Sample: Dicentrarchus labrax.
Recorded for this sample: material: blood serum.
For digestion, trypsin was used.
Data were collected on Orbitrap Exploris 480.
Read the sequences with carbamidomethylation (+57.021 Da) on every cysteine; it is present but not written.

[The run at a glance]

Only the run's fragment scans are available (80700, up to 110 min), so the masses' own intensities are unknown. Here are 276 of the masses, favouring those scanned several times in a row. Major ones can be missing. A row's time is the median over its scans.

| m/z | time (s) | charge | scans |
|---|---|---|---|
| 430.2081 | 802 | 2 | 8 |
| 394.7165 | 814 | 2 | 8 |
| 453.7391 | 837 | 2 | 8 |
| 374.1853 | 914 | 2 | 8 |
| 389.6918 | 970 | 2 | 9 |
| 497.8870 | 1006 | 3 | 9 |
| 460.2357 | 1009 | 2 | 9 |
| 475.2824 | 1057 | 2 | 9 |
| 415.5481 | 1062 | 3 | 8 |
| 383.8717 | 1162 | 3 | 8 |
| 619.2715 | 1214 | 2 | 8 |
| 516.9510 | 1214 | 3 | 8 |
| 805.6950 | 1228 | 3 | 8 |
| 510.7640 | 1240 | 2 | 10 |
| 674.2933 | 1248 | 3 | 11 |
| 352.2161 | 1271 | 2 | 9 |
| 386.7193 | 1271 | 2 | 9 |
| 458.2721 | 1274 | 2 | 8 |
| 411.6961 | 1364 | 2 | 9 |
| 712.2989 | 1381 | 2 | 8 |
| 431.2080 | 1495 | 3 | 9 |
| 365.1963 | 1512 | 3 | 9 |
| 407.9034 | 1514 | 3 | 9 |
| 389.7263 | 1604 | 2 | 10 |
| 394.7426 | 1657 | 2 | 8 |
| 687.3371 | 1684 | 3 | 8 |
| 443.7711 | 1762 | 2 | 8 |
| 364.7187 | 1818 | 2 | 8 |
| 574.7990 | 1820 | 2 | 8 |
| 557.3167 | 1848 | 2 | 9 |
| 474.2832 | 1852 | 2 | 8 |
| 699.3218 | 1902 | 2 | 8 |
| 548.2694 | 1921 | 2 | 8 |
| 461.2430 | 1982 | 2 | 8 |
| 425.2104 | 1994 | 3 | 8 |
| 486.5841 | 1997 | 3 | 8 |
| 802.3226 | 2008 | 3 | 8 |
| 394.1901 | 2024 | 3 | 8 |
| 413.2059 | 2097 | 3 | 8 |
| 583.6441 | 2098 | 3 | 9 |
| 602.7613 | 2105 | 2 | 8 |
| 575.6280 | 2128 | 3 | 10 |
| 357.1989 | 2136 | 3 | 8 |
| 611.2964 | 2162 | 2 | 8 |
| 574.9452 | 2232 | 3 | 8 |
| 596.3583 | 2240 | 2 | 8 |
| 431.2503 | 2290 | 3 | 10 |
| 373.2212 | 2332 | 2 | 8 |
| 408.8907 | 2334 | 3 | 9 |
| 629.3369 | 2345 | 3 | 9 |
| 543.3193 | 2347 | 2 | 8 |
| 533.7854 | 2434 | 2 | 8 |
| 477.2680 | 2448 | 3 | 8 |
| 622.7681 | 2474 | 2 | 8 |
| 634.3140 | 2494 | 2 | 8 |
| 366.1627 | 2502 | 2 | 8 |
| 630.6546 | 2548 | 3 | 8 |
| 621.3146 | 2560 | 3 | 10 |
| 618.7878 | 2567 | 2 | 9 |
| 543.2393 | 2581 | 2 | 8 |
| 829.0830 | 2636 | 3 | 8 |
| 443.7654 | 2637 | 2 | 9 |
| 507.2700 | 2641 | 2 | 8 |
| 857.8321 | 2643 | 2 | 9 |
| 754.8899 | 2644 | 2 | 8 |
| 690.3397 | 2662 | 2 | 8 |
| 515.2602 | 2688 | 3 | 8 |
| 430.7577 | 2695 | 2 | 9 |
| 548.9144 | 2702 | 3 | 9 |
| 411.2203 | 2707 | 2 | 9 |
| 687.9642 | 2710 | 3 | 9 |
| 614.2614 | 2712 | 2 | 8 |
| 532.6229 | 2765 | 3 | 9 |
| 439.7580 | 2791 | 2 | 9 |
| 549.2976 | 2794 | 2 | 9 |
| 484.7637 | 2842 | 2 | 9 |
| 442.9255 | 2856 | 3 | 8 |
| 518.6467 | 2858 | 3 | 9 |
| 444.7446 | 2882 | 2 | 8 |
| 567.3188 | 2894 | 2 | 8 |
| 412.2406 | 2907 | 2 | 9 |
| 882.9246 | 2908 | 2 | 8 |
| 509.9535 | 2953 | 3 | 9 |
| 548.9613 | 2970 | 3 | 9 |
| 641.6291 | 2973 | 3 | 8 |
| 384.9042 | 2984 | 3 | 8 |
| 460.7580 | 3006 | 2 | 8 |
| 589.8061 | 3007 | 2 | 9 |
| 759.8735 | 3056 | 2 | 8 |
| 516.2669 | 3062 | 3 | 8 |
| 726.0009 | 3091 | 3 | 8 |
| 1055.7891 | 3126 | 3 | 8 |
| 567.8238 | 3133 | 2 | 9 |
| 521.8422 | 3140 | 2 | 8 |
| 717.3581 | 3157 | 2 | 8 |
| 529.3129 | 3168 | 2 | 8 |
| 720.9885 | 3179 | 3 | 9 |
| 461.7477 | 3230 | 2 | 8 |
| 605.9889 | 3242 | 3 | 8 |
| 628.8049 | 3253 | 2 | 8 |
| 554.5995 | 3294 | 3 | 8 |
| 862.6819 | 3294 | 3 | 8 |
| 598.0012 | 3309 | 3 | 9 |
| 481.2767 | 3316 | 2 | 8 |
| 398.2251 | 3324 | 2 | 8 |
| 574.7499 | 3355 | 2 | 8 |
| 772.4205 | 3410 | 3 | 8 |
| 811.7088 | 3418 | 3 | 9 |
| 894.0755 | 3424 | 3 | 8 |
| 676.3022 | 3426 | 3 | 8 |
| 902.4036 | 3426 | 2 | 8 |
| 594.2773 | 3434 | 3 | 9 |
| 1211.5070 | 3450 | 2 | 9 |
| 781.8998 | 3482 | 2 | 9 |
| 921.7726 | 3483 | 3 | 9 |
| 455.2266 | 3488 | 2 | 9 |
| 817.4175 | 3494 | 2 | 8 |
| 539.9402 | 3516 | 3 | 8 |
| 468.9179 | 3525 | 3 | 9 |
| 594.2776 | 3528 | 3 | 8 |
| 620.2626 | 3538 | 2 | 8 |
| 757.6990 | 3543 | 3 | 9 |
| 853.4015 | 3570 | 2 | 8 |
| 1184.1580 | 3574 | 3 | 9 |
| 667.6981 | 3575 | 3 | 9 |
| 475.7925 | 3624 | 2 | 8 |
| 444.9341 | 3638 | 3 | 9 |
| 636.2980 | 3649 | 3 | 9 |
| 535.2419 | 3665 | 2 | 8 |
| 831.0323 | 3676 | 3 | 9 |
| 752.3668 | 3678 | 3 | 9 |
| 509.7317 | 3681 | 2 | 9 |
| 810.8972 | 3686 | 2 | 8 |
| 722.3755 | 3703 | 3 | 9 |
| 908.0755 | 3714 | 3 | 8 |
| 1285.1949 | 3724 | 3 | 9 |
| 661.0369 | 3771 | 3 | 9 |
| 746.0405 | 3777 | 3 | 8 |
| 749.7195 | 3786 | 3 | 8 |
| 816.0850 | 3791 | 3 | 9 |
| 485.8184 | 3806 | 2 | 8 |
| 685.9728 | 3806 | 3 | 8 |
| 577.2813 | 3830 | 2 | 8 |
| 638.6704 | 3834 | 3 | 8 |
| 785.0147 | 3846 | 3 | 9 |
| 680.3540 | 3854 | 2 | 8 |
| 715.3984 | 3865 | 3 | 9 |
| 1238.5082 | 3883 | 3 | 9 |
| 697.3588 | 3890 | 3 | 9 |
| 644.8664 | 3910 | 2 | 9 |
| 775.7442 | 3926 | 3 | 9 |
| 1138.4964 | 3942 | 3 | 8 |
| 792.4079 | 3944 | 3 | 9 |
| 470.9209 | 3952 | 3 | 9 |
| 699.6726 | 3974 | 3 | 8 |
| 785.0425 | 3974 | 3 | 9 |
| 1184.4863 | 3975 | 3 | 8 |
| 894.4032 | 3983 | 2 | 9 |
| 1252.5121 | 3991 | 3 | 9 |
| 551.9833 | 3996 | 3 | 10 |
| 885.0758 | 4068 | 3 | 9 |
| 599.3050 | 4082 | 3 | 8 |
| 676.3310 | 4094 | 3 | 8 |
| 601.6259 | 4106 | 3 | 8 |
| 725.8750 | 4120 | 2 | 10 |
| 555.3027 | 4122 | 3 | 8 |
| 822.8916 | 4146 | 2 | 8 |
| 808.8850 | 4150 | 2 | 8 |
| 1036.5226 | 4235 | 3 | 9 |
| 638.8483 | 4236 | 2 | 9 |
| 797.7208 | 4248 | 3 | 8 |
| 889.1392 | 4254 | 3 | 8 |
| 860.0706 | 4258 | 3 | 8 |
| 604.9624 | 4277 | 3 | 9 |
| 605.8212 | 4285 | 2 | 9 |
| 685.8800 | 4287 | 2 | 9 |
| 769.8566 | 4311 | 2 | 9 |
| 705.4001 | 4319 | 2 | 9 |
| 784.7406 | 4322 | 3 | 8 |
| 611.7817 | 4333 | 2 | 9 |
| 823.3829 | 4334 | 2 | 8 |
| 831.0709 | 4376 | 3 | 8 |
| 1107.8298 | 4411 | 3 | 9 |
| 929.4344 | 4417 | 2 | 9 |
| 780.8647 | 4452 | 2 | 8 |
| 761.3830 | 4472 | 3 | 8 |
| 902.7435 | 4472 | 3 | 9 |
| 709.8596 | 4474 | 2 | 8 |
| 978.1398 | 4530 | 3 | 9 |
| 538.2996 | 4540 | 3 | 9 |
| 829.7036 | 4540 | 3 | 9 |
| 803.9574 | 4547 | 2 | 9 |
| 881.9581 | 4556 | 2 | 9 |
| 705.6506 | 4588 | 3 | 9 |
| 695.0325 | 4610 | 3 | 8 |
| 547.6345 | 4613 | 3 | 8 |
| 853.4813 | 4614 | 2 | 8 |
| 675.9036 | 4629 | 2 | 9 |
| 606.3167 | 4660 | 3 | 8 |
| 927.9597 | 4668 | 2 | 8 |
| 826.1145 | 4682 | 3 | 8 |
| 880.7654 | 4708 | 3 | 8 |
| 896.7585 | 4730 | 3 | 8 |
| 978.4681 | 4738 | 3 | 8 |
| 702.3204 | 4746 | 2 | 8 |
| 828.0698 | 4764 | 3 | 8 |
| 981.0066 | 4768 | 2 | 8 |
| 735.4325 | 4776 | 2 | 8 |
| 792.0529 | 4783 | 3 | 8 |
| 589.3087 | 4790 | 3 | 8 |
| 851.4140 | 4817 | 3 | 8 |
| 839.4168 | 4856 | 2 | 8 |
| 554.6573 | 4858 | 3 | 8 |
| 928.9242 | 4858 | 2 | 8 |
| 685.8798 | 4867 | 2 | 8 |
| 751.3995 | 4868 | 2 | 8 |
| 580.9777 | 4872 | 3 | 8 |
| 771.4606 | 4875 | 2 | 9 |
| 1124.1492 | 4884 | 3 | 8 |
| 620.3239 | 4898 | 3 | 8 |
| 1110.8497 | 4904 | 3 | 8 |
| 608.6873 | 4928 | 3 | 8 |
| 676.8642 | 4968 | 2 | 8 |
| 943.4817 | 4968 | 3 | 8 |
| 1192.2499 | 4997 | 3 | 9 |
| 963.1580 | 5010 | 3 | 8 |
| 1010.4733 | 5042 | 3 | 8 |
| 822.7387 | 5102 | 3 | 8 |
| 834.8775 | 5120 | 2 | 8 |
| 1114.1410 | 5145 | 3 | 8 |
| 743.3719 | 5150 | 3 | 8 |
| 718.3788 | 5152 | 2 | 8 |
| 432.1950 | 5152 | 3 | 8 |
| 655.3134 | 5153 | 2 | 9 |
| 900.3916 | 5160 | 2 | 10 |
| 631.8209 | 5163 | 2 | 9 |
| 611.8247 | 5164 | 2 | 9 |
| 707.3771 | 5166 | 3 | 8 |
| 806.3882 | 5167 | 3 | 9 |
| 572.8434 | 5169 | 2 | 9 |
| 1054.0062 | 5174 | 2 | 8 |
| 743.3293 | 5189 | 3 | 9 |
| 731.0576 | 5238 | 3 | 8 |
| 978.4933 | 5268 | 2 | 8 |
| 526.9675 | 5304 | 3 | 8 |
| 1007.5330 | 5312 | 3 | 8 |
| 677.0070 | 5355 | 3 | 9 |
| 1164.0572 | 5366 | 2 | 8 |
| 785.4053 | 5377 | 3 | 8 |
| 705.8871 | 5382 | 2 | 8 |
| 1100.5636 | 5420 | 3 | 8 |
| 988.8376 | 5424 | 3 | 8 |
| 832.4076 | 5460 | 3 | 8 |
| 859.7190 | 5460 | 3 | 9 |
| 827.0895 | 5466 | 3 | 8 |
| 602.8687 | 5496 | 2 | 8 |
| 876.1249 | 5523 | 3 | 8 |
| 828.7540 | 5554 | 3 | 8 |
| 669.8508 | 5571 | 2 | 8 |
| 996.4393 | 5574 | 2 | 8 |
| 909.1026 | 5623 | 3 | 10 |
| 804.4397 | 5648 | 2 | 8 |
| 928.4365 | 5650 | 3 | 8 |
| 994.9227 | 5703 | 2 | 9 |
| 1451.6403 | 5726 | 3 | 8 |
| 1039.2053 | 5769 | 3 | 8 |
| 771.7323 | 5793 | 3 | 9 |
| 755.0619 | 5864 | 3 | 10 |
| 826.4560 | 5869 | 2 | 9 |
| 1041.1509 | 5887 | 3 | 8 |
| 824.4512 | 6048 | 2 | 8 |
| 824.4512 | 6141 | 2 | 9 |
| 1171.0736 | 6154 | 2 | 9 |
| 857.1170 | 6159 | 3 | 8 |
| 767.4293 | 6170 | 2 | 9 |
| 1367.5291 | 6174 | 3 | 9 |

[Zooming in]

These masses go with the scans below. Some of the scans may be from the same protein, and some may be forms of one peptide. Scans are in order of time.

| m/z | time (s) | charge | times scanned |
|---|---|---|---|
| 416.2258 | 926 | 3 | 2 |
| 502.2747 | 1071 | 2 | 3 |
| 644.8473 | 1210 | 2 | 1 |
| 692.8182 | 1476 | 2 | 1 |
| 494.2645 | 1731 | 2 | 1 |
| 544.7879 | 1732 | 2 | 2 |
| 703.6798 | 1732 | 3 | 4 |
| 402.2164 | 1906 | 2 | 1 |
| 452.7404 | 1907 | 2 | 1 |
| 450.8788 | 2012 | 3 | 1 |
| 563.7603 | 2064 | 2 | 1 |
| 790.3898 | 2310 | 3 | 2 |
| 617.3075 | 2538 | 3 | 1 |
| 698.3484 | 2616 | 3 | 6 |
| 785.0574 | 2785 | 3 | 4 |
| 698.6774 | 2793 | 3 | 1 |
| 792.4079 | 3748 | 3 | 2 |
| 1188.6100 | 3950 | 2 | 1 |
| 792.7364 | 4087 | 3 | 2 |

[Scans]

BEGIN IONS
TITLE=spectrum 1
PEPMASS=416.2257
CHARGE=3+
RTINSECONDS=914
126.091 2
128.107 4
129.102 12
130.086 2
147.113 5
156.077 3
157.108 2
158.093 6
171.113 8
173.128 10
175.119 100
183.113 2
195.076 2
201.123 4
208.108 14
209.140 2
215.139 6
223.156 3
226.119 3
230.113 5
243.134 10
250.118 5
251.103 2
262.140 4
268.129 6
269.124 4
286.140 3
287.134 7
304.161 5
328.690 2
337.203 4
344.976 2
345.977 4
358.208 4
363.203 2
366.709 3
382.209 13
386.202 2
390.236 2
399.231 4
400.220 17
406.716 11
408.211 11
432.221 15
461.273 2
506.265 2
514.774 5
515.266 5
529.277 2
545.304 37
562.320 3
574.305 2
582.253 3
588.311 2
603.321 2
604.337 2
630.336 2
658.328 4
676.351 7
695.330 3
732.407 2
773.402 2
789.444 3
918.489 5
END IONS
Proposed sequence: VTQELNTAKDK
Confidence: probable, 90%
From: Apolipoprotein A-IV (A0A8C4DD04)
Fragment annotation: 129.102 y1-H2O, 173.128 a2, 515.266 y9-NH3^2, 918.489 y8, 514.774 y9-H2O^2, 147.113 y1, 201.123 b2, 262.140 y2, 789.444 y7, 562.320 y5, 574.305 y10^2, 461.273 y4, 130.086 y1-NH3, 390.236 y3, 183.113 b2-H2O

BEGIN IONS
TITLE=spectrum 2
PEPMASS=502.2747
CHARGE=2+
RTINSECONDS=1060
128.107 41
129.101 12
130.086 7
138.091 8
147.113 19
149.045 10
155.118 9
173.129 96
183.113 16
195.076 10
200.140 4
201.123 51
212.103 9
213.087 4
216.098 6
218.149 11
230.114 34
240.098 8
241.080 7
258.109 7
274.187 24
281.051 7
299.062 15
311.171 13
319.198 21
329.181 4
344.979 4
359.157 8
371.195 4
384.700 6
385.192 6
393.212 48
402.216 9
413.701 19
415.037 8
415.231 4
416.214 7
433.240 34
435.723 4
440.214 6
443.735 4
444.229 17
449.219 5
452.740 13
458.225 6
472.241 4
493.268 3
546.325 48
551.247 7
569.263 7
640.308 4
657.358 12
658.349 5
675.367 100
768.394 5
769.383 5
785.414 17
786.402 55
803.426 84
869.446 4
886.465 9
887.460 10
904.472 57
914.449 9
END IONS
Against scan 1, this peptide measures about 243.12 Da lighter. The peaks in common include that scan's b2 and y1. Moved by the same mass, divided by the ion's charge: that scan's y4 to 218.149 (y2 here), y5 to 319.198 (y3 here), y7 to 546.325 (y5 here), y8 to 675.367 (y6 here), y10^2 to 452.740 (y8^2 here).
Proposed sequence: VTQELNTAK
Confidence: secure, 99%
From: Apolipoprotein A-IV (A0A8C4DD04)
Fragment annotation: 675.367 y6, 173.129 a2, 803.426 y7, 904.472 y8, 786.402 b7, 201.123 b2, 393.212 y7-H2O^2, 546.325 y5, 230.114 internal-TQ, 433.240 y4, 319.198 y3, 147.113 y1, 785.414 y7-H2O, 444.229 y8-NH3^2, 183.113 b2-H2O, 311.171 b3-H2O, 452.740 y8^2, 129.101 y1-H2O, 657.358 y6-H2O, 218.149 y2, 886.465 y8-H2O, 212.103 internal-TQ-H2O, 402.216 y7^2, 359.157 internal-TQE, 240.098 internal-QE-H2O, 130.086 y1-NH3, 258.109 internal-QE, 416.214 y4-NH3, 440.214 b4-H2O, 216.098 internal-NT, 458.225 b4, 768.394 b7-H2O, 415.231 y4-H2O, 200.140 y2-H2O, 371.195 internal-QEL, 329.181 b3, 443.735 y8-H2O^2, 472.241 internal-TQEL, 493.268 prec-H2O^2

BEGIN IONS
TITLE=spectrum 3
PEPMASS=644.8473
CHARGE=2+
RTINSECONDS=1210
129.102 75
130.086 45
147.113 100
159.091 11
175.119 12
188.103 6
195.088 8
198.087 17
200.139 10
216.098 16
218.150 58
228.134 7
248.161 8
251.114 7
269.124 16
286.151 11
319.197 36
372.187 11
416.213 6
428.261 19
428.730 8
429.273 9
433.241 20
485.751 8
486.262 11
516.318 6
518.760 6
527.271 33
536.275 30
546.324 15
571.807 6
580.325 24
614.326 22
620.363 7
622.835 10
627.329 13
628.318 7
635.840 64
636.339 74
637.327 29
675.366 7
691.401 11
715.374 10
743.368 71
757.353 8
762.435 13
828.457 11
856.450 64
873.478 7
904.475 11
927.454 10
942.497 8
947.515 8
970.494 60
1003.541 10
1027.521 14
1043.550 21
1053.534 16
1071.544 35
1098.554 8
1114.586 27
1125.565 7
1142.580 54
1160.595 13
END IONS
Compared with scan 2, the neutral mass is about 285.15 Da heavier. Shared peaks include that scan's y1, y2, y3, y4, y5, y6 and y8. Moved by the same mass: scan 2's b2 to 486.262 (b4 here), b3 to 614.326 (b5 here), b4 to 743.368 (b6 here), b7 to 1071.544 (b9 here).
Proposed sequence: ERVTQELNTAK
Confidence: secure, 99%
From: Apolipoprotein A-IV (A0A8C4DD04)
Fragment annotation: 147.113 y1, 129.102 y1-H2O, 636.339 prec-NH3^2, 743.368 b6, 635.840 prec-H2O^2, 856.450 b7, 970.494 b8, 218.150 y2, 1142.580 b10, 130.086 y1-NH3, 319.197 y3, 1071.544 b9, 527.271 b9-H2O^2, 536.275 b9^2, 1114.586 a10, 580.325 y10^2, 614.326 b5, 1043.550 a9, 433.241 y4, 198.087 internal-NT-H2O, 1053.534 b9-H2O, 216.098 internal-NT, 269.124 b2-NH3, 546.324 y5, 486.262 b4, 904.475 y8, 372.187 b6^2, 828.457 a7, 286.151 b2, 715.374 a6, 1003.541 y9, 200.139 y2-H2O, 485.751 b8^2, 428.730 b7^2, 942.497 a8, 675.366 y6, 228.134 internal-LN, 416.213 y4-NH3, 571.807 y10-NH3^2, 188.103 internal-NT-CO

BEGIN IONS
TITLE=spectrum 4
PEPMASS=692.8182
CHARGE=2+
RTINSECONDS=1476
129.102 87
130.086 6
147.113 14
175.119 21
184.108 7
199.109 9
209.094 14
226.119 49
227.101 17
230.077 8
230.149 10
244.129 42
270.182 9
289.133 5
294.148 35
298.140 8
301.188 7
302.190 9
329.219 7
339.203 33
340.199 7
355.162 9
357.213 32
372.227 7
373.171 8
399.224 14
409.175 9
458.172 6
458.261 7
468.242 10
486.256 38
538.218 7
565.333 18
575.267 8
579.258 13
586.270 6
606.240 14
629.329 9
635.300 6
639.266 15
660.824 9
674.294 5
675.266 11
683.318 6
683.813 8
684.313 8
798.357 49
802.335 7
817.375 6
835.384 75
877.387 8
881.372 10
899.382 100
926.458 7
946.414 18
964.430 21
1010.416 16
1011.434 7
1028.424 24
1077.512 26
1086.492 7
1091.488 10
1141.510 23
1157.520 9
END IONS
Proposed sequence: DKLEPYTEDM(ox)K
Confidence: secure, 99%
From: Apolipoprotein A-IV (A0A8C4DD04)
Fragment annotation: 899.382 y7, 129.102 y1-H2O, 835.384 y7-CH4SO, 226.119 b2-H2O, 244.129 b2, 486.256 b4, 294.148 y2, 339.203 b3-H2O, 357.213 b3, 1077.512 y9-CH4SO, 1028.424 y8, 1141.510 y9, 964.430 y8-CH4SO, 227.101 b2-NH3, 1010.416 y8-H2O, 639.266 y5, 606.240 internal-PYTED, 147.113 y1, 881.372 y7-H2O, 468.242 b4-H2O, 230.149 y2-CH4SO, 1091.488 b9, 409.175 y3, 660.824 prec-CH4SO^2, 684.313 prec-H2O^2 isotope, 575.267 y5-CH4SO, 683.813 prec-H2O^2, 538.218 y4, 329.219 a3, 802.335 y6, 458.261 a4, 635.300 y10^2, 130.086 y1-NH3

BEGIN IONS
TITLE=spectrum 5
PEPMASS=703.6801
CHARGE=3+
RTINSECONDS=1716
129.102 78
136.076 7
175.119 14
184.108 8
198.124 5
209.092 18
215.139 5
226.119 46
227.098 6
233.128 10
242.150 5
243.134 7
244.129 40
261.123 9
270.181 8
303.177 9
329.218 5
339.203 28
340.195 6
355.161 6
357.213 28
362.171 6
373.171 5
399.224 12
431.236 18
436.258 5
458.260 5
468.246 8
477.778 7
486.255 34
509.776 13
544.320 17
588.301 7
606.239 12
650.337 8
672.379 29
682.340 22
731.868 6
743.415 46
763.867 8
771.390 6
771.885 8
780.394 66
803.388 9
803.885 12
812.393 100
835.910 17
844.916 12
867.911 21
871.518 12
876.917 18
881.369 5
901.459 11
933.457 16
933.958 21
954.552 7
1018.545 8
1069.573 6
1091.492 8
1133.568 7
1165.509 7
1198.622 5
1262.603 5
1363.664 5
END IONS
Against scan 4, this peptide measures about 724.40 Da heavier. Shared peaks include scan 4's b2, b3, b4 and b9. Shifted by that mass: that scan's y1 to 871.518 (y7 here), y2 to 1018.545 (y8 here), y3 to 1133.568 (y9 here), y5 to 1363.664 (y11 here).
Proposed sequence: DKLEPYTEDM(ox)KAQIQQR
Confidence: secure, 99%
From: Apolipoprotein A-IV (A0A8C4DD04)
Fragment annotation: 812.393 y13^2, 780.394 y13-CH4SO^2, 743.415 y6, 226.119 b2-H2O, 244.129 b2, 486.255 b4, 672.379 y5, 357.213 b3, 339.203 b3-H2O, 682.340 y11^2, 867.911 y14-H2O^2, 933.958 y15^2 isotope, 876.917 y14^2, 431.236 y3, 544.320 y4, 933.457 y15^2, 175.119 y1, 509.776 y8^2, 606.239 internal-PYTED, 803.885 y13-NH3^2, 871.518 y7, 844.916 y14-CH4SO^2, 901.459 y15-CH4SO^2, 233.128 internal-PY-CO, 261.123 internal-PY, 803.388 y13-H2O^2, 303.177 y2, 650.337 y11-CH4SO^2, 468.246 b4-H2O, 763.867 y12^2, 1018.545 y8, 1091.492 b9, 477.778 y8-CH4SO^2, 954.552 y8-CH4SO, 243.134 internal-LE, 1133.568 y9, 136.076 imm(Y), 1069.573 y9-CH4SO, 362.171 internal-PYT, 731.868 y12-CH4SO^2, 215.139 internal-LE-CO, 458.260 a4, 329.218 a3, 436.258 y7^2, 242.150 internal-QI, 1363.664 y11, 1198.622 y10-CH4SO

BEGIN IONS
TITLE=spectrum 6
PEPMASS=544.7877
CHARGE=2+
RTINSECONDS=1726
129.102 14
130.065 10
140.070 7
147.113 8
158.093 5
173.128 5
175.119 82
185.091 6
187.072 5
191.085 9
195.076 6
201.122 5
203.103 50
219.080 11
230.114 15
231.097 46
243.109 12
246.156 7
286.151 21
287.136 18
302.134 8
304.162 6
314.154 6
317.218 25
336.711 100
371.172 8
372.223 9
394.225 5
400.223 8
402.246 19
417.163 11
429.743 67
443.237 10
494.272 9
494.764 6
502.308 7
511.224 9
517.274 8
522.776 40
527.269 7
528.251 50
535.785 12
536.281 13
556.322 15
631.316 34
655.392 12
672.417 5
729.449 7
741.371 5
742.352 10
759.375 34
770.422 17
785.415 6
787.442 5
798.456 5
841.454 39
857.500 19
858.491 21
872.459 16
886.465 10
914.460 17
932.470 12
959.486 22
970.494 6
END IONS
Proposed sequence: TEADVLRER
Confidence: secure, 99%
From: Apolipoprotein A-IV (A0A8C4DD04)
Fragment annotation: 336.711 y5^2, 175.119 y1, 429.743 y7^2, 203.103 a2, 231.097 b2, 841.454 y7-NH3, 286.151 y2-H2O, 287.136 y2-NH3, 914.460 b8, 770.422 y6-NH3, 556.322 y4-NH3, 536.281 prec-NH3^2, 535.785 prec-H2O^2, 655.392 y5-NH3, 417.163 b4, 443.237 y3-NH3, 886.465 a8, 302.134 b3, 304.162 y2, 785.415 b7, 970.494 y8-NH3, 187.072 internal-AD, 787.442 y6, 158.093 y1-NH3, 394.225 y6^2, 672.417 y5

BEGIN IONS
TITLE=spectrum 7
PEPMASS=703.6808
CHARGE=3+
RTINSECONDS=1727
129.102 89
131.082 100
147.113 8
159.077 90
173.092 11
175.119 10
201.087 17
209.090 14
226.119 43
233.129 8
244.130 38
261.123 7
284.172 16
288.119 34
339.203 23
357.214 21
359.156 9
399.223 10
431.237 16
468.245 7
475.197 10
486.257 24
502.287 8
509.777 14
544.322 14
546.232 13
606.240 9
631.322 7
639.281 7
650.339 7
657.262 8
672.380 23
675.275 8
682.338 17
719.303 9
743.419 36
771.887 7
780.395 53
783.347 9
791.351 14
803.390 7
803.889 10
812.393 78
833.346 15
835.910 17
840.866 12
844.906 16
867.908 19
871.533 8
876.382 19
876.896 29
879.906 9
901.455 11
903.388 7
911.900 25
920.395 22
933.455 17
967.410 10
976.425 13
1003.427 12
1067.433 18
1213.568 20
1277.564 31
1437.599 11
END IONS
Same precursor as scan 5 and at about the same time. The peaks in common include that scan's y3, y4, y5, y6, y8^2, y11^2, y13^2 and y15^2.
Proposed sequence: DKLEPYTEDM(ox)KAQIQQR
Confidence: secure, 99%
From: Apolipoprotein A-IV (A0A8C4DD04)
Fragment annotation: 812.393 y13^2, 780.395 y13-CH4SO^2, 226.119 b2-H2O, 244.130 b2, 743.419 y6, 486.257 b4, 339.203 b3-H2O, 672.380 y5, 357.214 b3, 867.908 y14-H2O^2, 682.338 y11^2, 933.455 y15^2, 431.237 y3, 509.777 y8^2, 544.322 y4, 901.455 y15-CH4SO^2, 803.889 y13-NH3^2, 175.119 y1, 606.240 internal-PYTED, 803.390 y13-H2O^2, 650.339 y11-CH4SO^2, 468.245 b4-H2O
Apparently also in the isolation window: SAEAADKCPLM(ox)ECEFAHK (3+), giving 147.113 y1, 159.077 b2, 284.172 y2, 288.119 b3, 359.156 b4, 631.322 y5, 791.351 y6, 833.346 b8, 920.395 y7, 1067.433 y8, 1277.564 y10, 1437.599 y11

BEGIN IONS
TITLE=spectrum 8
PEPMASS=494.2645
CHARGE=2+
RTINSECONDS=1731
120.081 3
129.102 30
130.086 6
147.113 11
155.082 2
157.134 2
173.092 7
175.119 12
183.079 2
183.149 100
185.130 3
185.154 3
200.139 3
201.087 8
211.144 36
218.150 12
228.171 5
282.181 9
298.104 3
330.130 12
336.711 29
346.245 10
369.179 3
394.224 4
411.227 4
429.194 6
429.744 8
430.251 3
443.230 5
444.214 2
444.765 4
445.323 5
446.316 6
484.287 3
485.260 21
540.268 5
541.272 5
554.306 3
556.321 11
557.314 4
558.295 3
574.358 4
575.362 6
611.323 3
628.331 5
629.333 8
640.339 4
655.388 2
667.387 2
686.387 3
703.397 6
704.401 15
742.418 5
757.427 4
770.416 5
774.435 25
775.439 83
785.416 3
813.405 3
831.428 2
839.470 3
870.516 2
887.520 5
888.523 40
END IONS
Relative to scan 6, the neutral mass is about 101.05 Da lighter. Recurring here: that scan's y1, y5^2, y6^2 and y7^2. Moved by the same mass: scan 6's b3 to 201.087 (b2 here), b8 to 813.405 (b7 here).
Proposed sequence: EADVLRER
Confidence: probable, 95%
From: Apolipoprotein A-IV (A0A8C4DD04)
Fragment annotation: 336.711 y5^2, 485.260 prec-H2O^2, 175.119 y1, 556.321 y4-NH3, 201.087 b2, 429.744 y7^2, 173.092 a2, 770.416 y6-NH3, 394.224 y6^2, 813.405 b7, 298.104 b3-H2O, 785.416 a7, 655.388 y5-NH3, 183.079 b2-H2O

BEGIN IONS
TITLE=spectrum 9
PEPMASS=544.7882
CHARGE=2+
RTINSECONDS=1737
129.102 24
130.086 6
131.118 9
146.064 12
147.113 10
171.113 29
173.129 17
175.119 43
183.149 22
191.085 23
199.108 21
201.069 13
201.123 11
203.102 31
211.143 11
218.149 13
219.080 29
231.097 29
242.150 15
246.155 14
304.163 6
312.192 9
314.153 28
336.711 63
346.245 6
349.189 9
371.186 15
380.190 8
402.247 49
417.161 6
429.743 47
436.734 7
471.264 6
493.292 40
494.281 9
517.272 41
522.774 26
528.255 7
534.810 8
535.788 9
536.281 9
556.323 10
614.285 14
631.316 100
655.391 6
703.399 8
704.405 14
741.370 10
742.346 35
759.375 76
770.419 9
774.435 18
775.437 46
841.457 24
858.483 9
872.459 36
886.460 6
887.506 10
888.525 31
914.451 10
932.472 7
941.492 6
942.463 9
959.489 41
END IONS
Same precursor as scan 6 and at about the same time. The peaks in common include scan 6's b2, b4, b8, y1, y2, y5^2 and y7^2.
Proposed sequence: TEADVLRER
Confidence: probable, 95%
From: Apolipoprotein A-IV (A0A8C4DD04)
Fragment annotation: 336.711 y5^2, 429.743 y7^2, 175.119 y1, 203.102 a2, 231.097 b2, 841.457 y7-NH3, 914.451 b8, 556.323 y4-NH3, 535.788 prec-H2O^2, 770.419 y6-NH3, 858.483 y7, 417.161 b4, 304.163 y2, 886.460 a8, 655.391 y5-NH3

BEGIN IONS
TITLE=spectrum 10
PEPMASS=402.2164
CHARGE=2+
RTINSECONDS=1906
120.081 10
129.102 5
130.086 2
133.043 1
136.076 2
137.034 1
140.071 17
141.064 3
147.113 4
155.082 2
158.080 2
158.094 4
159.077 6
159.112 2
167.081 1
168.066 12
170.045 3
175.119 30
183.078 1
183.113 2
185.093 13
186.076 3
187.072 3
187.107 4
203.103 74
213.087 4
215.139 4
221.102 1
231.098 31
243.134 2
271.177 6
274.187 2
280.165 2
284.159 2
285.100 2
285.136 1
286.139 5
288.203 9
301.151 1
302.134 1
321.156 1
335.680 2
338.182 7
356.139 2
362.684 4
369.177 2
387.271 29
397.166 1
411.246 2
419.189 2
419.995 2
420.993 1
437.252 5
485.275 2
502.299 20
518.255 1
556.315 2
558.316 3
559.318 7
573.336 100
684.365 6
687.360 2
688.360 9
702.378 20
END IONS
Compared with scan 6, this peptide measures about 285.14 Da lighter. Recurring here: that scan's b2, b3 and y1. Moved by the same mass: that scan's y5 to 387.271 (y3 here), y6 to 502.299 (y4 here).
Proposed sequence: TEADVLR
Confidence: secure, 99%
From: Apolipoprotein A-IV (A0A8C4DD04)
Fragment annotation: 573.336 y5, 203.103 a2, 231.098 b2, 175.119 y1, 387.271 y3, 502.299 y4, 702.378 y6, 288.203 y2, 271.177 y2-NH3, 159.077 internal-AD-CO, 684.365 y6-H2O, 286.139 internal-ADV, 158.094 y1-NH3, 213.087 b2-H2O, 187.072 internal-AD, 556.315 y5-NH3, 485.275 y4-NH3, 302.134 b3

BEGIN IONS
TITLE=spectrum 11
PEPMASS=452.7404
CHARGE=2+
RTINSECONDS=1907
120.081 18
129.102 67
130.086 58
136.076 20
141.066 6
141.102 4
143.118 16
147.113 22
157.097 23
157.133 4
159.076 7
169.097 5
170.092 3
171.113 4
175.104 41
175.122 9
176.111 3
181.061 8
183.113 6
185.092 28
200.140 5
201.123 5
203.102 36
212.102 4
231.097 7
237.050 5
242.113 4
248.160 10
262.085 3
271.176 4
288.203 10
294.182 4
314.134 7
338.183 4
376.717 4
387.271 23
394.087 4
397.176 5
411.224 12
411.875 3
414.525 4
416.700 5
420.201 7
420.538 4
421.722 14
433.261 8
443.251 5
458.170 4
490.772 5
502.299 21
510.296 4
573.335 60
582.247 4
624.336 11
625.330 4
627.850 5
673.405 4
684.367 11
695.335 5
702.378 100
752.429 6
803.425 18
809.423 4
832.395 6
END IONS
Relative to scan 10, the neutral mass is about 101.05 Da heavier. Shared peaks include scan 10's y2, y3, y4, y5 and y6.
Proposed sequence: TTEADVLR
Confidence: secure, 99%
From: Apolipoprotein A-IV (A0A8C4DD04)
Fragment annotation: 702.378 y6, 573.335 y5, 203.102 b2, 185.092 b2-H2O, 387.271 y3, 502.299 y4, 803.425 y7, 684.367 y6-H2O, 288.203 y2, 231.097 internal-TE, 314.134 b3-H2O, 271.176 y2-NH3

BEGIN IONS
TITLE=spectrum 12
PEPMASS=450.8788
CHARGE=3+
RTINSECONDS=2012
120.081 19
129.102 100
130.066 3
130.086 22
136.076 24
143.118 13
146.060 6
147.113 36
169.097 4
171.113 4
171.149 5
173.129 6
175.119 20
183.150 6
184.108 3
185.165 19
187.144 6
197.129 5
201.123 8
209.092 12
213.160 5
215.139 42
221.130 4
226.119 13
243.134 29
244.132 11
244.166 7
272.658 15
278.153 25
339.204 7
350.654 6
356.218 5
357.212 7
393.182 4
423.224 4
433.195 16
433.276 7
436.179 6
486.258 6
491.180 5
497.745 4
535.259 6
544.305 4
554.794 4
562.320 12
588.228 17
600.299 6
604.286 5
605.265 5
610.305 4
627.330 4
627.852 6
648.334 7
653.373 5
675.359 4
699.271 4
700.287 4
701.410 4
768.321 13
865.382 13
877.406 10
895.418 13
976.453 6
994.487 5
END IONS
Relative to scan 4, the neutral mass is about 34.01 Da lighter. The peaks in common include that scan's b2, b3, b4 and y1. Moved by the same mass: scan 4's y5 to 605.265, y6 to 768.321, y7 to 865.382.
Proposed sequence: DKLEPYT(-h2o)EDMK
Confidence: favoured, 65%
Alternative assignments: DKLEPYTE(-h2o)DMK, outside chance, 25%; anything else, outside chance, 10%
The doubt is over which residue is modified.
From: Apolipoprotein A-IV (A0A8C4DD04)
Fragment annotation, assuming the first: 129.102 y1-H2O, 147.113 y1, 278.153 y2, 136.076 imm(Y), 130.086 y1-NH3, 588.228 y5-NH3, 433.195 y7^2, 768.321 y6, 226.119 b2-H2O, 865.382 y7, 244.132 b2, 357.212 b3, 339.204 b3-H2O, 486.258 b4, 491.180 internal-YT(-h2o)ED, 605.265 y5, 393.182 y3

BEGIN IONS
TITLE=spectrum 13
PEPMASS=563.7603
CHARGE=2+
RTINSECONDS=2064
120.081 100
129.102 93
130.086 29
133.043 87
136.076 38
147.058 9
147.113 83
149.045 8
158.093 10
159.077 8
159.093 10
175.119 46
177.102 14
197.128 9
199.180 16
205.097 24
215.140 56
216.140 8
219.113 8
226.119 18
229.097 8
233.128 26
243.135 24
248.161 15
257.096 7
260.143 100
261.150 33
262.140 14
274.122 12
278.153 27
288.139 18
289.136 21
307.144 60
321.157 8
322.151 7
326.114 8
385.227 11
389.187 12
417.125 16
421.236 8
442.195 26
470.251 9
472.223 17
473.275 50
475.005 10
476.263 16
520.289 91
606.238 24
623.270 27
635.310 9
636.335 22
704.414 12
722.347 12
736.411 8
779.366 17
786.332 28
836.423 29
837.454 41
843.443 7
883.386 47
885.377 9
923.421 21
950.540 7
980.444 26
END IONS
Proposed sequence: LEPYTEDMK isolated at M+1
Confidence: secure, 99%
From: Apolipoprotein A-IV (A0A8C4DD04)
Fragment annotation: 260.143 y2-H2O, 129.102 y1-H2O, 147.113 y1, 215.140 a2, 883.386 y7, 136.076 imm(Y), 130.086 y1-NH3, 786.332 y6, 278.153 y2, 623.270 y5, 442.195 y7^2, 243.135 b2, 606.238 y5-NH3

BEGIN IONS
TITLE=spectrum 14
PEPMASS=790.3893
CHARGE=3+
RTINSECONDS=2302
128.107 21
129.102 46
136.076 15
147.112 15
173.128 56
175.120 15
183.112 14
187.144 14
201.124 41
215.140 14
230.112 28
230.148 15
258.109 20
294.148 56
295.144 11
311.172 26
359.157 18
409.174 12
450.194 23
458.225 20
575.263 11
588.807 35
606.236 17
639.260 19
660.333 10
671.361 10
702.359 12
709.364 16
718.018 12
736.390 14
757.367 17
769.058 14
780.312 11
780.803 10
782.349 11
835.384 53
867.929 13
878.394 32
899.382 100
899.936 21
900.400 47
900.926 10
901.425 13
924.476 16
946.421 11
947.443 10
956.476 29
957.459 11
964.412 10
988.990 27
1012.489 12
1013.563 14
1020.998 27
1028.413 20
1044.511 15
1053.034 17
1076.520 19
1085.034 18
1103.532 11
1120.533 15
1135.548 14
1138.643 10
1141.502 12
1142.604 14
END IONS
Relative to scan 4, this peptide measures about 984.52 Da heavier. Recurring here: scan 4's y1, y2, y3, y5, y7, y8 and y9.
Proposed sequence: VTQELNTAKDKLEPYTEDM(ox)K
Confidence: secure, 99%
From: Apolipoprotein A-IV (A0A8C4DD04)
Fragment annotation: 899.382 y7, 173.128 a2, 294.148 y2, 835.384 y7-CH4SO, 129.102 y1-H2O, 201.124 b2, 956.476 y16^2, 230.112 internal-TQ, 988.990 y17-CH4SO^2, 1020.998 y17^2, 311.172 b3-H2O, 450.194 y7^2, 899.936 y15^2, 258.109 internal-QE, 1028.413 y8, 458.225 b4, 1076.520 y18-NH3^2, 639.260 y5, 359.157 internal-TQE, 1085.034 y18^2, 757.367 y19^3, 606.236 internal-PYTED, 924.476 y16-CH4SO^2, 147.112 y1, 230.148 y2-CH4SO, 136.076 imm(Y), 1135.548 y19^2, 183.112 b2-H2O, 769.058 prec-CH4SO^3, 867.929 y15-CH4SO^2, 409.174 y3, 1012.489 y17-NH3^2, 1141.502 y9, 1103.532 b19-NH3^2, 575.263 y5-CH4SO, 671.361 b12^2

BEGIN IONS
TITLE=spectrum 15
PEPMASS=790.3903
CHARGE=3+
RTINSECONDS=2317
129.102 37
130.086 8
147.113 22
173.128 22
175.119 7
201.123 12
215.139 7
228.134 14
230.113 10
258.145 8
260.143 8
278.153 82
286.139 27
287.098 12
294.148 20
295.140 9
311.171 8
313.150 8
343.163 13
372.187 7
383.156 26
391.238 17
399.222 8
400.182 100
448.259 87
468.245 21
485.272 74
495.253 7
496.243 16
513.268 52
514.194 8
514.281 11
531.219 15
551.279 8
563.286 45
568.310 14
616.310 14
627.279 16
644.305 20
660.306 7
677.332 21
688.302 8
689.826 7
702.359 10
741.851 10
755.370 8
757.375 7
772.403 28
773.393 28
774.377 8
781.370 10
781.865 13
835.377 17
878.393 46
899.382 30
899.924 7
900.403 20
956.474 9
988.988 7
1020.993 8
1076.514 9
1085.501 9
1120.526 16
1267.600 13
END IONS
Same precursor as scan 14 and at about the same time. Recurring here: that scan's b2, y1, y2, y7, y15^2, y16^2 and y17^2.
Proposed sequence: VTQELNTAKDKLEPYTEDM(ox)K
Confidence: probable, 90%
From: Apolipoprotein A-IV (A0A8C4DD04)
Fragment annotation: 129.102 y1-H2O, 899.382 y7, 147.113 y1, 173.128 a2, 294.148 y2, 835.377 y7-CH4SO, 201.123 b2, 956.474 y16^2, 1076.514 y18-NH3^2, 1020.993 y17^2, 130.086 y1-NH3, 311.171 b3-H2O, 988.988 y17-CH4SO^2, 899.924 y15^2

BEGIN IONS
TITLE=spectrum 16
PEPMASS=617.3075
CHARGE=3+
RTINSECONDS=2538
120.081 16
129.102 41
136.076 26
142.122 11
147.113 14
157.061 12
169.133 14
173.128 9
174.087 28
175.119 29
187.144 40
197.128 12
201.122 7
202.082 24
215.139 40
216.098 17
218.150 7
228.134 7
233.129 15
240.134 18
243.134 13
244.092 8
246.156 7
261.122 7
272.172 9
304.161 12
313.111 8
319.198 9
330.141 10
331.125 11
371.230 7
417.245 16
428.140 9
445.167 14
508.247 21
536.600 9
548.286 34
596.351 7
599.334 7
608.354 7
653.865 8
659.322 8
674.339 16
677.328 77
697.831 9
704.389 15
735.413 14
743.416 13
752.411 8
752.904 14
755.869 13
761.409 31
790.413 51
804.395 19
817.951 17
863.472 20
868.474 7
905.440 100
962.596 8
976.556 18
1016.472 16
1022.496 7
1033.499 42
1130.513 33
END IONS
Proposed sequence: LEPYTEDMKAQIQQR
Confidence: probable, 90%
From: Apolipoprotein A-IV (A0A8C4DD04)
Fragment annotation: 215.139 a2, 175.119 y1, 136.076 imm(Y), 804.395 y13^2, 674.339 y11^2, 755.869 y12^2, 743.416 y6, 243.134 b2, 536.600 y13^3
Apparently also in the isolation window: NSQDIEMLER (2+), giving 202.082 b2, 304.161 y2, 330.141 b3, 417.245 y3, 445.167 b4, 548.286 y4, 677.328 y5, 790.413 y6, 905.440 y7, 1033.499 y8

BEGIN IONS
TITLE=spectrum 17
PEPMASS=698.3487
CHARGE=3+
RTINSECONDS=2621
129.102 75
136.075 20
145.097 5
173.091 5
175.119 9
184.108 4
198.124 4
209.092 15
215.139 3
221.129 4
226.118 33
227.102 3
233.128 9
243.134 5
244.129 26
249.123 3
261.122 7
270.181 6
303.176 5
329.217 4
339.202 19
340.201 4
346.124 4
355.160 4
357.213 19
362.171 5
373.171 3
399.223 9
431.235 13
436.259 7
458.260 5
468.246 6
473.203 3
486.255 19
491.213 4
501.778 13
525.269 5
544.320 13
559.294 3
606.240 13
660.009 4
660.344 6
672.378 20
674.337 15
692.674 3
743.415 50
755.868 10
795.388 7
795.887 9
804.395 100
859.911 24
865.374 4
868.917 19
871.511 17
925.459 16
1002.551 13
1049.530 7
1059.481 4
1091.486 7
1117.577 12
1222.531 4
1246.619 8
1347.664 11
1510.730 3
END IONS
Compared with scan 5, the neutral mass is about 15.99 Da lighter. Shared peaks include scan 5's y1, y2, y3, y4, y5, y6, y7 and y7^2. Shifted by that mass, divided by the ion's charge: that scan's y8 to 1002.551, y8^2 to 501.778, y9 to 1117.577, y11 to 1347.664, y11^2 to 674.337.
Proposed sequence: DKLEPYTEDMKAQIQQR
Confidence: secure, 99%
From: Apolipoprotein A-IV (A0A8C4DD04)
Fragment annotation: 804.395 y13^2, 743.415 y6, 226.118 b2-H2O, 244.129 b2, 859.911 y14-H2O^2, 672.378 y5, 136.075 imm(Y), 486.255 b4, 339.202 b3-H2O, 868.917 y14^2, 357.213 b3, 871.511 y7, 925.459 y15^2, 674.337 y11^2, 606.240 internal-PYTED, 431.235 y3, 1002.551 y8, 544.320 y4, 501.778 y8^2, 1117.577 y9, 1347.664 y11, 755.868 y12^2, 175.119 y1, 795.887 y13-NH3^2, 233.128 internal-PY-CO, 1246.619 y10, 261.122 internal-PY, 436.259 y7^2, 1091.486 b9, 795.388 y13-H2O^2, 660.344 y16^3 isotope, 468.246 b4-H2O, 303.176 y2, 243.134 internal-LE, 362.171 internal-PYT, 458.260 a4, 346.124 internal-TED, 660.009 y16^3, 1222.531 b10, 329.217 a3, 491.213 internal-EPYT, 692.674 prec-NH3^3, 1510.730 y12, 227.102 b2-NH3, 559.294 y9^2, 215.139 internal-LE-CO

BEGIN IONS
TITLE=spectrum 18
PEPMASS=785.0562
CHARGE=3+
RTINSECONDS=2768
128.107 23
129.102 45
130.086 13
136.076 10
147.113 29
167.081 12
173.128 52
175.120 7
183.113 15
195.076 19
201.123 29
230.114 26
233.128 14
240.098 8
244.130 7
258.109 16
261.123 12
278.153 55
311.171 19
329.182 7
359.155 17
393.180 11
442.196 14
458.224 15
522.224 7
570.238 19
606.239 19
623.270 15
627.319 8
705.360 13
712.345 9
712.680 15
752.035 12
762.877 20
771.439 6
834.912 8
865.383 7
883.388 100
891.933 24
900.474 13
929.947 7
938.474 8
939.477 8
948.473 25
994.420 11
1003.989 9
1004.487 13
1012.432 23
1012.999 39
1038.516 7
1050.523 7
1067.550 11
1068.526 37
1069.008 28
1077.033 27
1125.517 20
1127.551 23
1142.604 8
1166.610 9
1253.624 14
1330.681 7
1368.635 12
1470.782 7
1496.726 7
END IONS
Compared with scan 14, this peptide measures about 16.00 Da lighter. Shared peaks include that scan's b2, b4 and y1. Moved by the same mass, divided by the ion's charge: that scan's y2 to 278.153, y3 to 393.180, y5 to 623.270, y7 to 883.388, y7^2 to 442.196.
Proposed sequence: VTQELNTAKDKLEPYTEDMK
Confidence: secure, 99%
From: Apolipoprotein A-IV (A0A8C4DD04)
Fragment annotation: 883.388 y7, 278.153 y2, 173.128 a2, 129.102 y1-H2O, 1012.999 y17^2, 1068.526 y18-NH3^2, 147.113 y1, 201.123 b2, 1077.033 y18^2, 230.114 internal-TQ, 948.473 y16^2, 891.933 y15^2, 1127.551 y19^2, 1012.432 y8, 1125.517 y9, 311.171 b3-H2O, 606.239 y5-NH3, 359.155 internal-TQE, 258.109 internal-QE, 458.224 b4, 183.113 b2-H2O, 623.270 y5, 1253.624 y10, 442.196 y7^2, 130.086 y1-NH3, 1004.487 y17-NH3^2, 261.123 y2-NH3, 1368.635 y11, 752.035 y19^3, 393.180 y3, 994.420 y8-H2O, 136.076 imm(Y), 1003.989 y17-H2O^2, 939.477 y16-H2O^2, 834.912 y14^2, 240.098 internal-QE-H2O, 1038.516 b18^2, 1470.782 b13, 244.130 internal-KD, 865.383 y7-H2O, 522.224 y4, 1496.726 y12, 329.182 b3

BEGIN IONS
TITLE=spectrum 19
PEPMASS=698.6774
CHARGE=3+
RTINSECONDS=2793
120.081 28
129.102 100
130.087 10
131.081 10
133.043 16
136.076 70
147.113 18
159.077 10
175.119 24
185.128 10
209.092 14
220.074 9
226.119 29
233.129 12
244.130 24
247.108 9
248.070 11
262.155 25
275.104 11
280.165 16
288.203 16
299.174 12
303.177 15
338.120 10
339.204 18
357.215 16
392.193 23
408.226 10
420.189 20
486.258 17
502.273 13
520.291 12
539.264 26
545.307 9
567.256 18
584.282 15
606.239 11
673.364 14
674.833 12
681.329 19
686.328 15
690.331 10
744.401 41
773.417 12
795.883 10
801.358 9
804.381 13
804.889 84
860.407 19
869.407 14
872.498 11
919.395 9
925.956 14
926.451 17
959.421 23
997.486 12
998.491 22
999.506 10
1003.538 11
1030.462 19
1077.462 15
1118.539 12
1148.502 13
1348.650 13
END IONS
Compared with scan 17, the neutral mass is about 0.99 Da heavier. Recurring here: that scan's b2, b3, b4, y1 and y2. Shifted by that mass: that scan's y4 to 545.307, y5 to 673.364, y6 to 744.401, y7 to 872.498, y8 to 1003.538.
Proposed sequence: DKLEPYTEDMKAQIQ(deam)QR
Confidence: probable, 85%
Alternative assignments: DKLEPYTEDMKAQIQQ(deam)R, outside chance, 10%
The doubt is over which residue is modified.
From: Apolipoprotein A-IV (A0A8C4DD04)
Fragment annotation, assuming the first: 804.889 y13^2, 136.076 imm(Y), 744.401 y6, 226.119 b2-H2O, 244.130 b2, 175.119 y1, 860.407 y14-H2O^2, 339.204 b3-H2O, 926.451 y15^2 isotope, 486.258 b4, 357.215 b3, 303.177 y2, 869.407 y14^2, 673.364 y5, 925.956 y15^2, 502.273 y8^2, 1348.650 y11, 674.833 y11^2, 606.239 internal-PYTED, 872.498 y7, 1003.538 y8, 795.883 y13-H2O^2, 545.307 y4

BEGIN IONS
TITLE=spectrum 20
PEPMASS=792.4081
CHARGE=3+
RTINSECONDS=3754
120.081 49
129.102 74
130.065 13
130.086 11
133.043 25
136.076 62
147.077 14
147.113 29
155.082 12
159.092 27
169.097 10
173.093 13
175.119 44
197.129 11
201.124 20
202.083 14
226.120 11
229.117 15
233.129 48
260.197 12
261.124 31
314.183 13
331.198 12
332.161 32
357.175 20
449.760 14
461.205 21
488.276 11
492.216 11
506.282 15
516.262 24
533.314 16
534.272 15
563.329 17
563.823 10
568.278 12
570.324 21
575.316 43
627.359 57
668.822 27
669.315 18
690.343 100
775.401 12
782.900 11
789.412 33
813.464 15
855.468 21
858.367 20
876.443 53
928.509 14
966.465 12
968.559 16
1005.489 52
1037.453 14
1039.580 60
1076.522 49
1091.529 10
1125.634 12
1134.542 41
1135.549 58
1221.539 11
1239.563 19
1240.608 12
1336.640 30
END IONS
Proposed sequence: VEQLKQELAPYAESVDSEALR
Confidence: secure, 99%
From: Apolipoprotein A-IV (A0A8C4DD04)
Fragment annotation: 690.343 y6, 136.076 imm(Y), 1039.580 b9, 876.443 y8, 1005.489 y9, 1076.522 y10, 233.129 internal-PY-CO, 175.119 y1, 575.316 y5, 789.412 y7, 332.161 internal-APY, 261.124 internal-PY, 1336.640 y12, 668.822 y12^2, 855.468 b7, 461.205 internal-PYAE, 357.175 b3, 201.124 a2, 229.117 b2, 169.097 internal-AP

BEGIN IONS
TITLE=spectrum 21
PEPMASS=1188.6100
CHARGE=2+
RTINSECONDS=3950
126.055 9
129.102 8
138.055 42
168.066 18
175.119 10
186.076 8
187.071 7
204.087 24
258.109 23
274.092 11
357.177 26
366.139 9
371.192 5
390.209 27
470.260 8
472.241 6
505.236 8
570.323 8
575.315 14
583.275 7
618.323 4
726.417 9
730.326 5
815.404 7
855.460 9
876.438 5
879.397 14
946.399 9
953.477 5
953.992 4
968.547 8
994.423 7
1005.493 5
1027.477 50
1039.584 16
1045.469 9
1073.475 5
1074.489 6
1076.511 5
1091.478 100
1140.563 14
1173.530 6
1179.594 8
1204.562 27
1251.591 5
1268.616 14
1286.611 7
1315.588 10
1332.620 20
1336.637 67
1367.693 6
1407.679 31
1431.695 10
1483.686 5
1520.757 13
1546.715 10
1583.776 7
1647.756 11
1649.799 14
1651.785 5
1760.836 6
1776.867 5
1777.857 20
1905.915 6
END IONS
Proposed sequence: VEQLKQELAPYAESVDSEALR isolated at M+1
Confidence: secure, 99%
From: Apolipoprotein A-IV (A0A8C4DD04)
Fragment annotation: 1336.637 y12, 1407.679 y13, 357.177 b3, 1777.857 y16, 1039.584 b9, 1649.799 y15, 575.315 y5, 1520.757 y14, 175.119 y1, 855.460 b7, 726.417 b6, 470.260 b4, 968.547 b8, 1179.594 prec-NH3^2, 1760.836 y16-NH3, 371.192 internal-EQL, 953.477 y17^2, 876.438 y8, 1005.493 y9, 1076.511 y10

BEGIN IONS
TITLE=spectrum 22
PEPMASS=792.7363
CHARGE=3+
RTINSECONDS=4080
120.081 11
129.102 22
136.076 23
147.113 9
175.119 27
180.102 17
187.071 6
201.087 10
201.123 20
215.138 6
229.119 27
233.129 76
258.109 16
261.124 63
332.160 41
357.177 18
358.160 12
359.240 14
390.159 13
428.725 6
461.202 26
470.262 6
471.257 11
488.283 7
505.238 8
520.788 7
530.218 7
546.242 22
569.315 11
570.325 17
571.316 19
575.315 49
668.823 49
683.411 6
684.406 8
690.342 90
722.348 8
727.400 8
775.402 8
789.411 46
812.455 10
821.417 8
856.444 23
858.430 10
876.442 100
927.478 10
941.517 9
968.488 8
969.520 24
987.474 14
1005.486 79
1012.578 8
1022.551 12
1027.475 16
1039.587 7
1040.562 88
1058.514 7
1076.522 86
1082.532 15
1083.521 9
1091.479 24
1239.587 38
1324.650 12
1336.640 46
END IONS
Compared with scan 20, the neutral mass is about 0.98 Da heavier. Shared peaks include that scan's y5, y6, y7, y8, y9, y10, y12 and y12^2. Shifted by that mass: that scan's b7 to 856.444, b9 to 1040.562.
Proposed sequence: VEQLKQ(deam)ELAPYAESVDSEALR
Confidence: probable, 90%
From: Apolipoprotein A-IV (A0A8C4DD04)
Fragment annotation: 876.442 y8, 690.342 y6, 1040.562 b9, 1076.522 y10, 1005.486 y9, 233.129 internal-PY-CO, 261.124 internal-PY, 575.315 y5, 668.823 y12^2, 789.411 y7, 1336.640 y12, 332.160 internal-APY, 1239.587 y11, 175.119 y1, 229.119 b2, 461.202 internal-PYAE, 969.520 b8, 856.444 b7, 136.076 imm(Y), 201.123 a2, 357.177 b3, 258.109 internal-EQ, 987.474 y9-H2O, 359.240 y3, 1022.551 b9-H2O, 471.257 y4-NH3, 569.315 b10^2, 201.087 internal-AE, 858.430 y8-H2O, 727.400 b6, 488.283 y4, 520.788 b9^2, 1058.514 y10-H2O, 428.725 b7^2, 470.262 b4

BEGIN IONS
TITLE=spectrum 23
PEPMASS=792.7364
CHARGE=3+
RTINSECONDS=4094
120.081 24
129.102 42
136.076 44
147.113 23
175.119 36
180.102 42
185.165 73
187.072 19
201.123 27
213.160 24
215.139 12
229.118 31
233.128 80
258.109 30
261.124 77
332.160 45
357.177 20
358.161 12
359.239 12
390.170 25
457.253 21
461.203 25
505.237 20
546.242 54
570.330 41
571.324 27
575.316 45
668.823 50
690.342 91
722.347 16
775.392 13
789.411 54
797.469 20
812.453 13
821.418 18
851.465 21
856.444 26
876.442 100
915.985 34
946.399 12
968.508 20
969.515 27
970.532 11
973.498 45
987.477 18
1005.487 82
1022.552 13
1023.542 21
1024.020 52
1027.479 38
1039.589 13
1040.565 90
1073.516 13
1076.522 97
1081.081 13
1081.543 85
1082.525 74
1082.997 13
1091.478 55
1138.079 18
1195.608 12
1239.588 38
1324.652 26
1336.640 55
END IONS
The same precursor as scan 22 and at about the same time. The peaks in common include scan 22's y6, y7, y8, y9, y10, y11, y12 and y12^2.
Proposed sequence: VEQLKQ(deam)ELAPYAESVDSEALR
Confidence: uncertain, 50%
Alternative assignments: VEQ(deam)LKQELAPYAESVDSEALR, uncertain, 45%
The doubt is over which residue is modified.
From: Apolipoprotein A-IV (A0A8C4DD04)
Fragment annotation, assuming the first: 876.442 y8, 1076.522 y10, 690.342 y6, 1040.565 b9, 1005.487 y9, 233.128 internal-PY-CO, 261.124 internal-PY, 1336.640 y12, 789.411 y7, 668.823 y12^2, 575.316 y5, 332.160 internal-APY, 136.076 imm(Y), 1239.588 y11, 175.119 y1, 229.118 b2, 258.109 internal-EQ, 201.123 a2, 856.444 b7, 461.203 internal-PYAE, 1023.542 b9-NH3, 357.177 b3, 987.477 y9-H2O, 1022.552 b9-H2O, 359.239 y3

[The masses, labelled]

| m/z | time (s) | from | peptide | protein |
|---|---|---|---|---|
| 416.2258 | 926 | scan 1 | VTQELNTAKDK | Apolipoprotein A-IV (A0A8C4DD04) |
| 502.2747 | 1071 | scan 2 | VTQELNTAK | Apolipoprotein A-IV (A0A8C4DD04) |
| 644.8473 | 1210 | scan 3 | ERVTQELNTAK | Apolipoprotein A-IV (A0A8C4DD04) |
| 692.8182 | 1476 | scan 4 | DKLEPYTEDM(ox)K | Apolipoprotein A-IV (A0A8C4DD04) |
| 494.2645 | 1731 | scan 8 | EADVLRER | Apolipoprotein A-IV (A0A8C4DD04) |
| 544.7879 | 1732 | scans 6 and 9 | TEADVLRER | Apolipoprotein A-IV (A0A8C4DD04) |
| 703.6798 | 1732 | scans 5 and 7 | DKLEPYTEDM(ox)KAQIQQR | Apolipoprotein A-IV (A0A8C4DD04) |
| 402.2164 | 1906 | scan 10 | TEADVLR | Apolipoprotein A-IV (A0A8C4DD04) |
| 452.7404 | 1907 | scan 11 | TTEADVLR | Apolipoprotein A-IV (A0A8C4DD04) |
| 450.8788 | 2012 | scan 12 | DKLEPYT(-h2o)EDMK (site uncertain) | Apolipoprotein A-IV (A0A8C4DD04) |
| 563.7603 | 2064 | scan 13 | LEPYTEDMK isolated at M+1 | Apolipoprotein A-IV (A0A8C4DD04) |
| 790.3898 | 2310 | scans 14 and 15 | VTQELNTAKDKLEPYTEDM(ox)K | Apolipoprotein A-IV (A0A8C4DD04) |
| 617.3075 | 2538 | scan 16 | LEPYTEDMKAQIQQR | Apolipoprotein A-IV (A0A8C4DD04) |
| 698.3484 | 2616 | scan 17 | DKLEPYTEDMKAQIQQR | Apolipoprotein A-IV (A0A8C4DD04) |
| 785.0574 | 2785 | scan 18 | VTQELNTAKDKLEPYTEDMK | Apolipoprotein A-IV (A0A8C4DD04) |
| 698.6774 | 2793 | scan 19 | DKLEPYTEDMKAQIQ(deam)QR (site uncertain) | Apolipoprotein A-IV (A0A8C4DD04) |
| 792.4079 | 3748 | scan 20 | VEQLKQELAPYAESVDSEALR | Apolipoprotein A-IV (A0A8C4DD04) |
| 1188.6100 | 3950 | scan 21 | VEQLKQELAPYAESVDSEALR isolated at M+1 | Apolipoprotein A-IV (A0A8C4DD04) |
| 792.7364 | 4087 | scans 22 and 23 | VEQLKQ(deam)ELAPYAESVDSEALR | Apolipoprotein A-IV (A0A8C4DD04) |

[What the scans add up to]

- Scans 1, 2, 3, 4, 5, 6, 7, 8, 9, 10, 11, 12, 13, 14, 15, 16, 17, 18, 19, 20, 21, 22 and 23: 13 peptides of Apolipoprotein A-IV (A0A8C4DD04). These scans cover residues 128-184 of its 286 residues.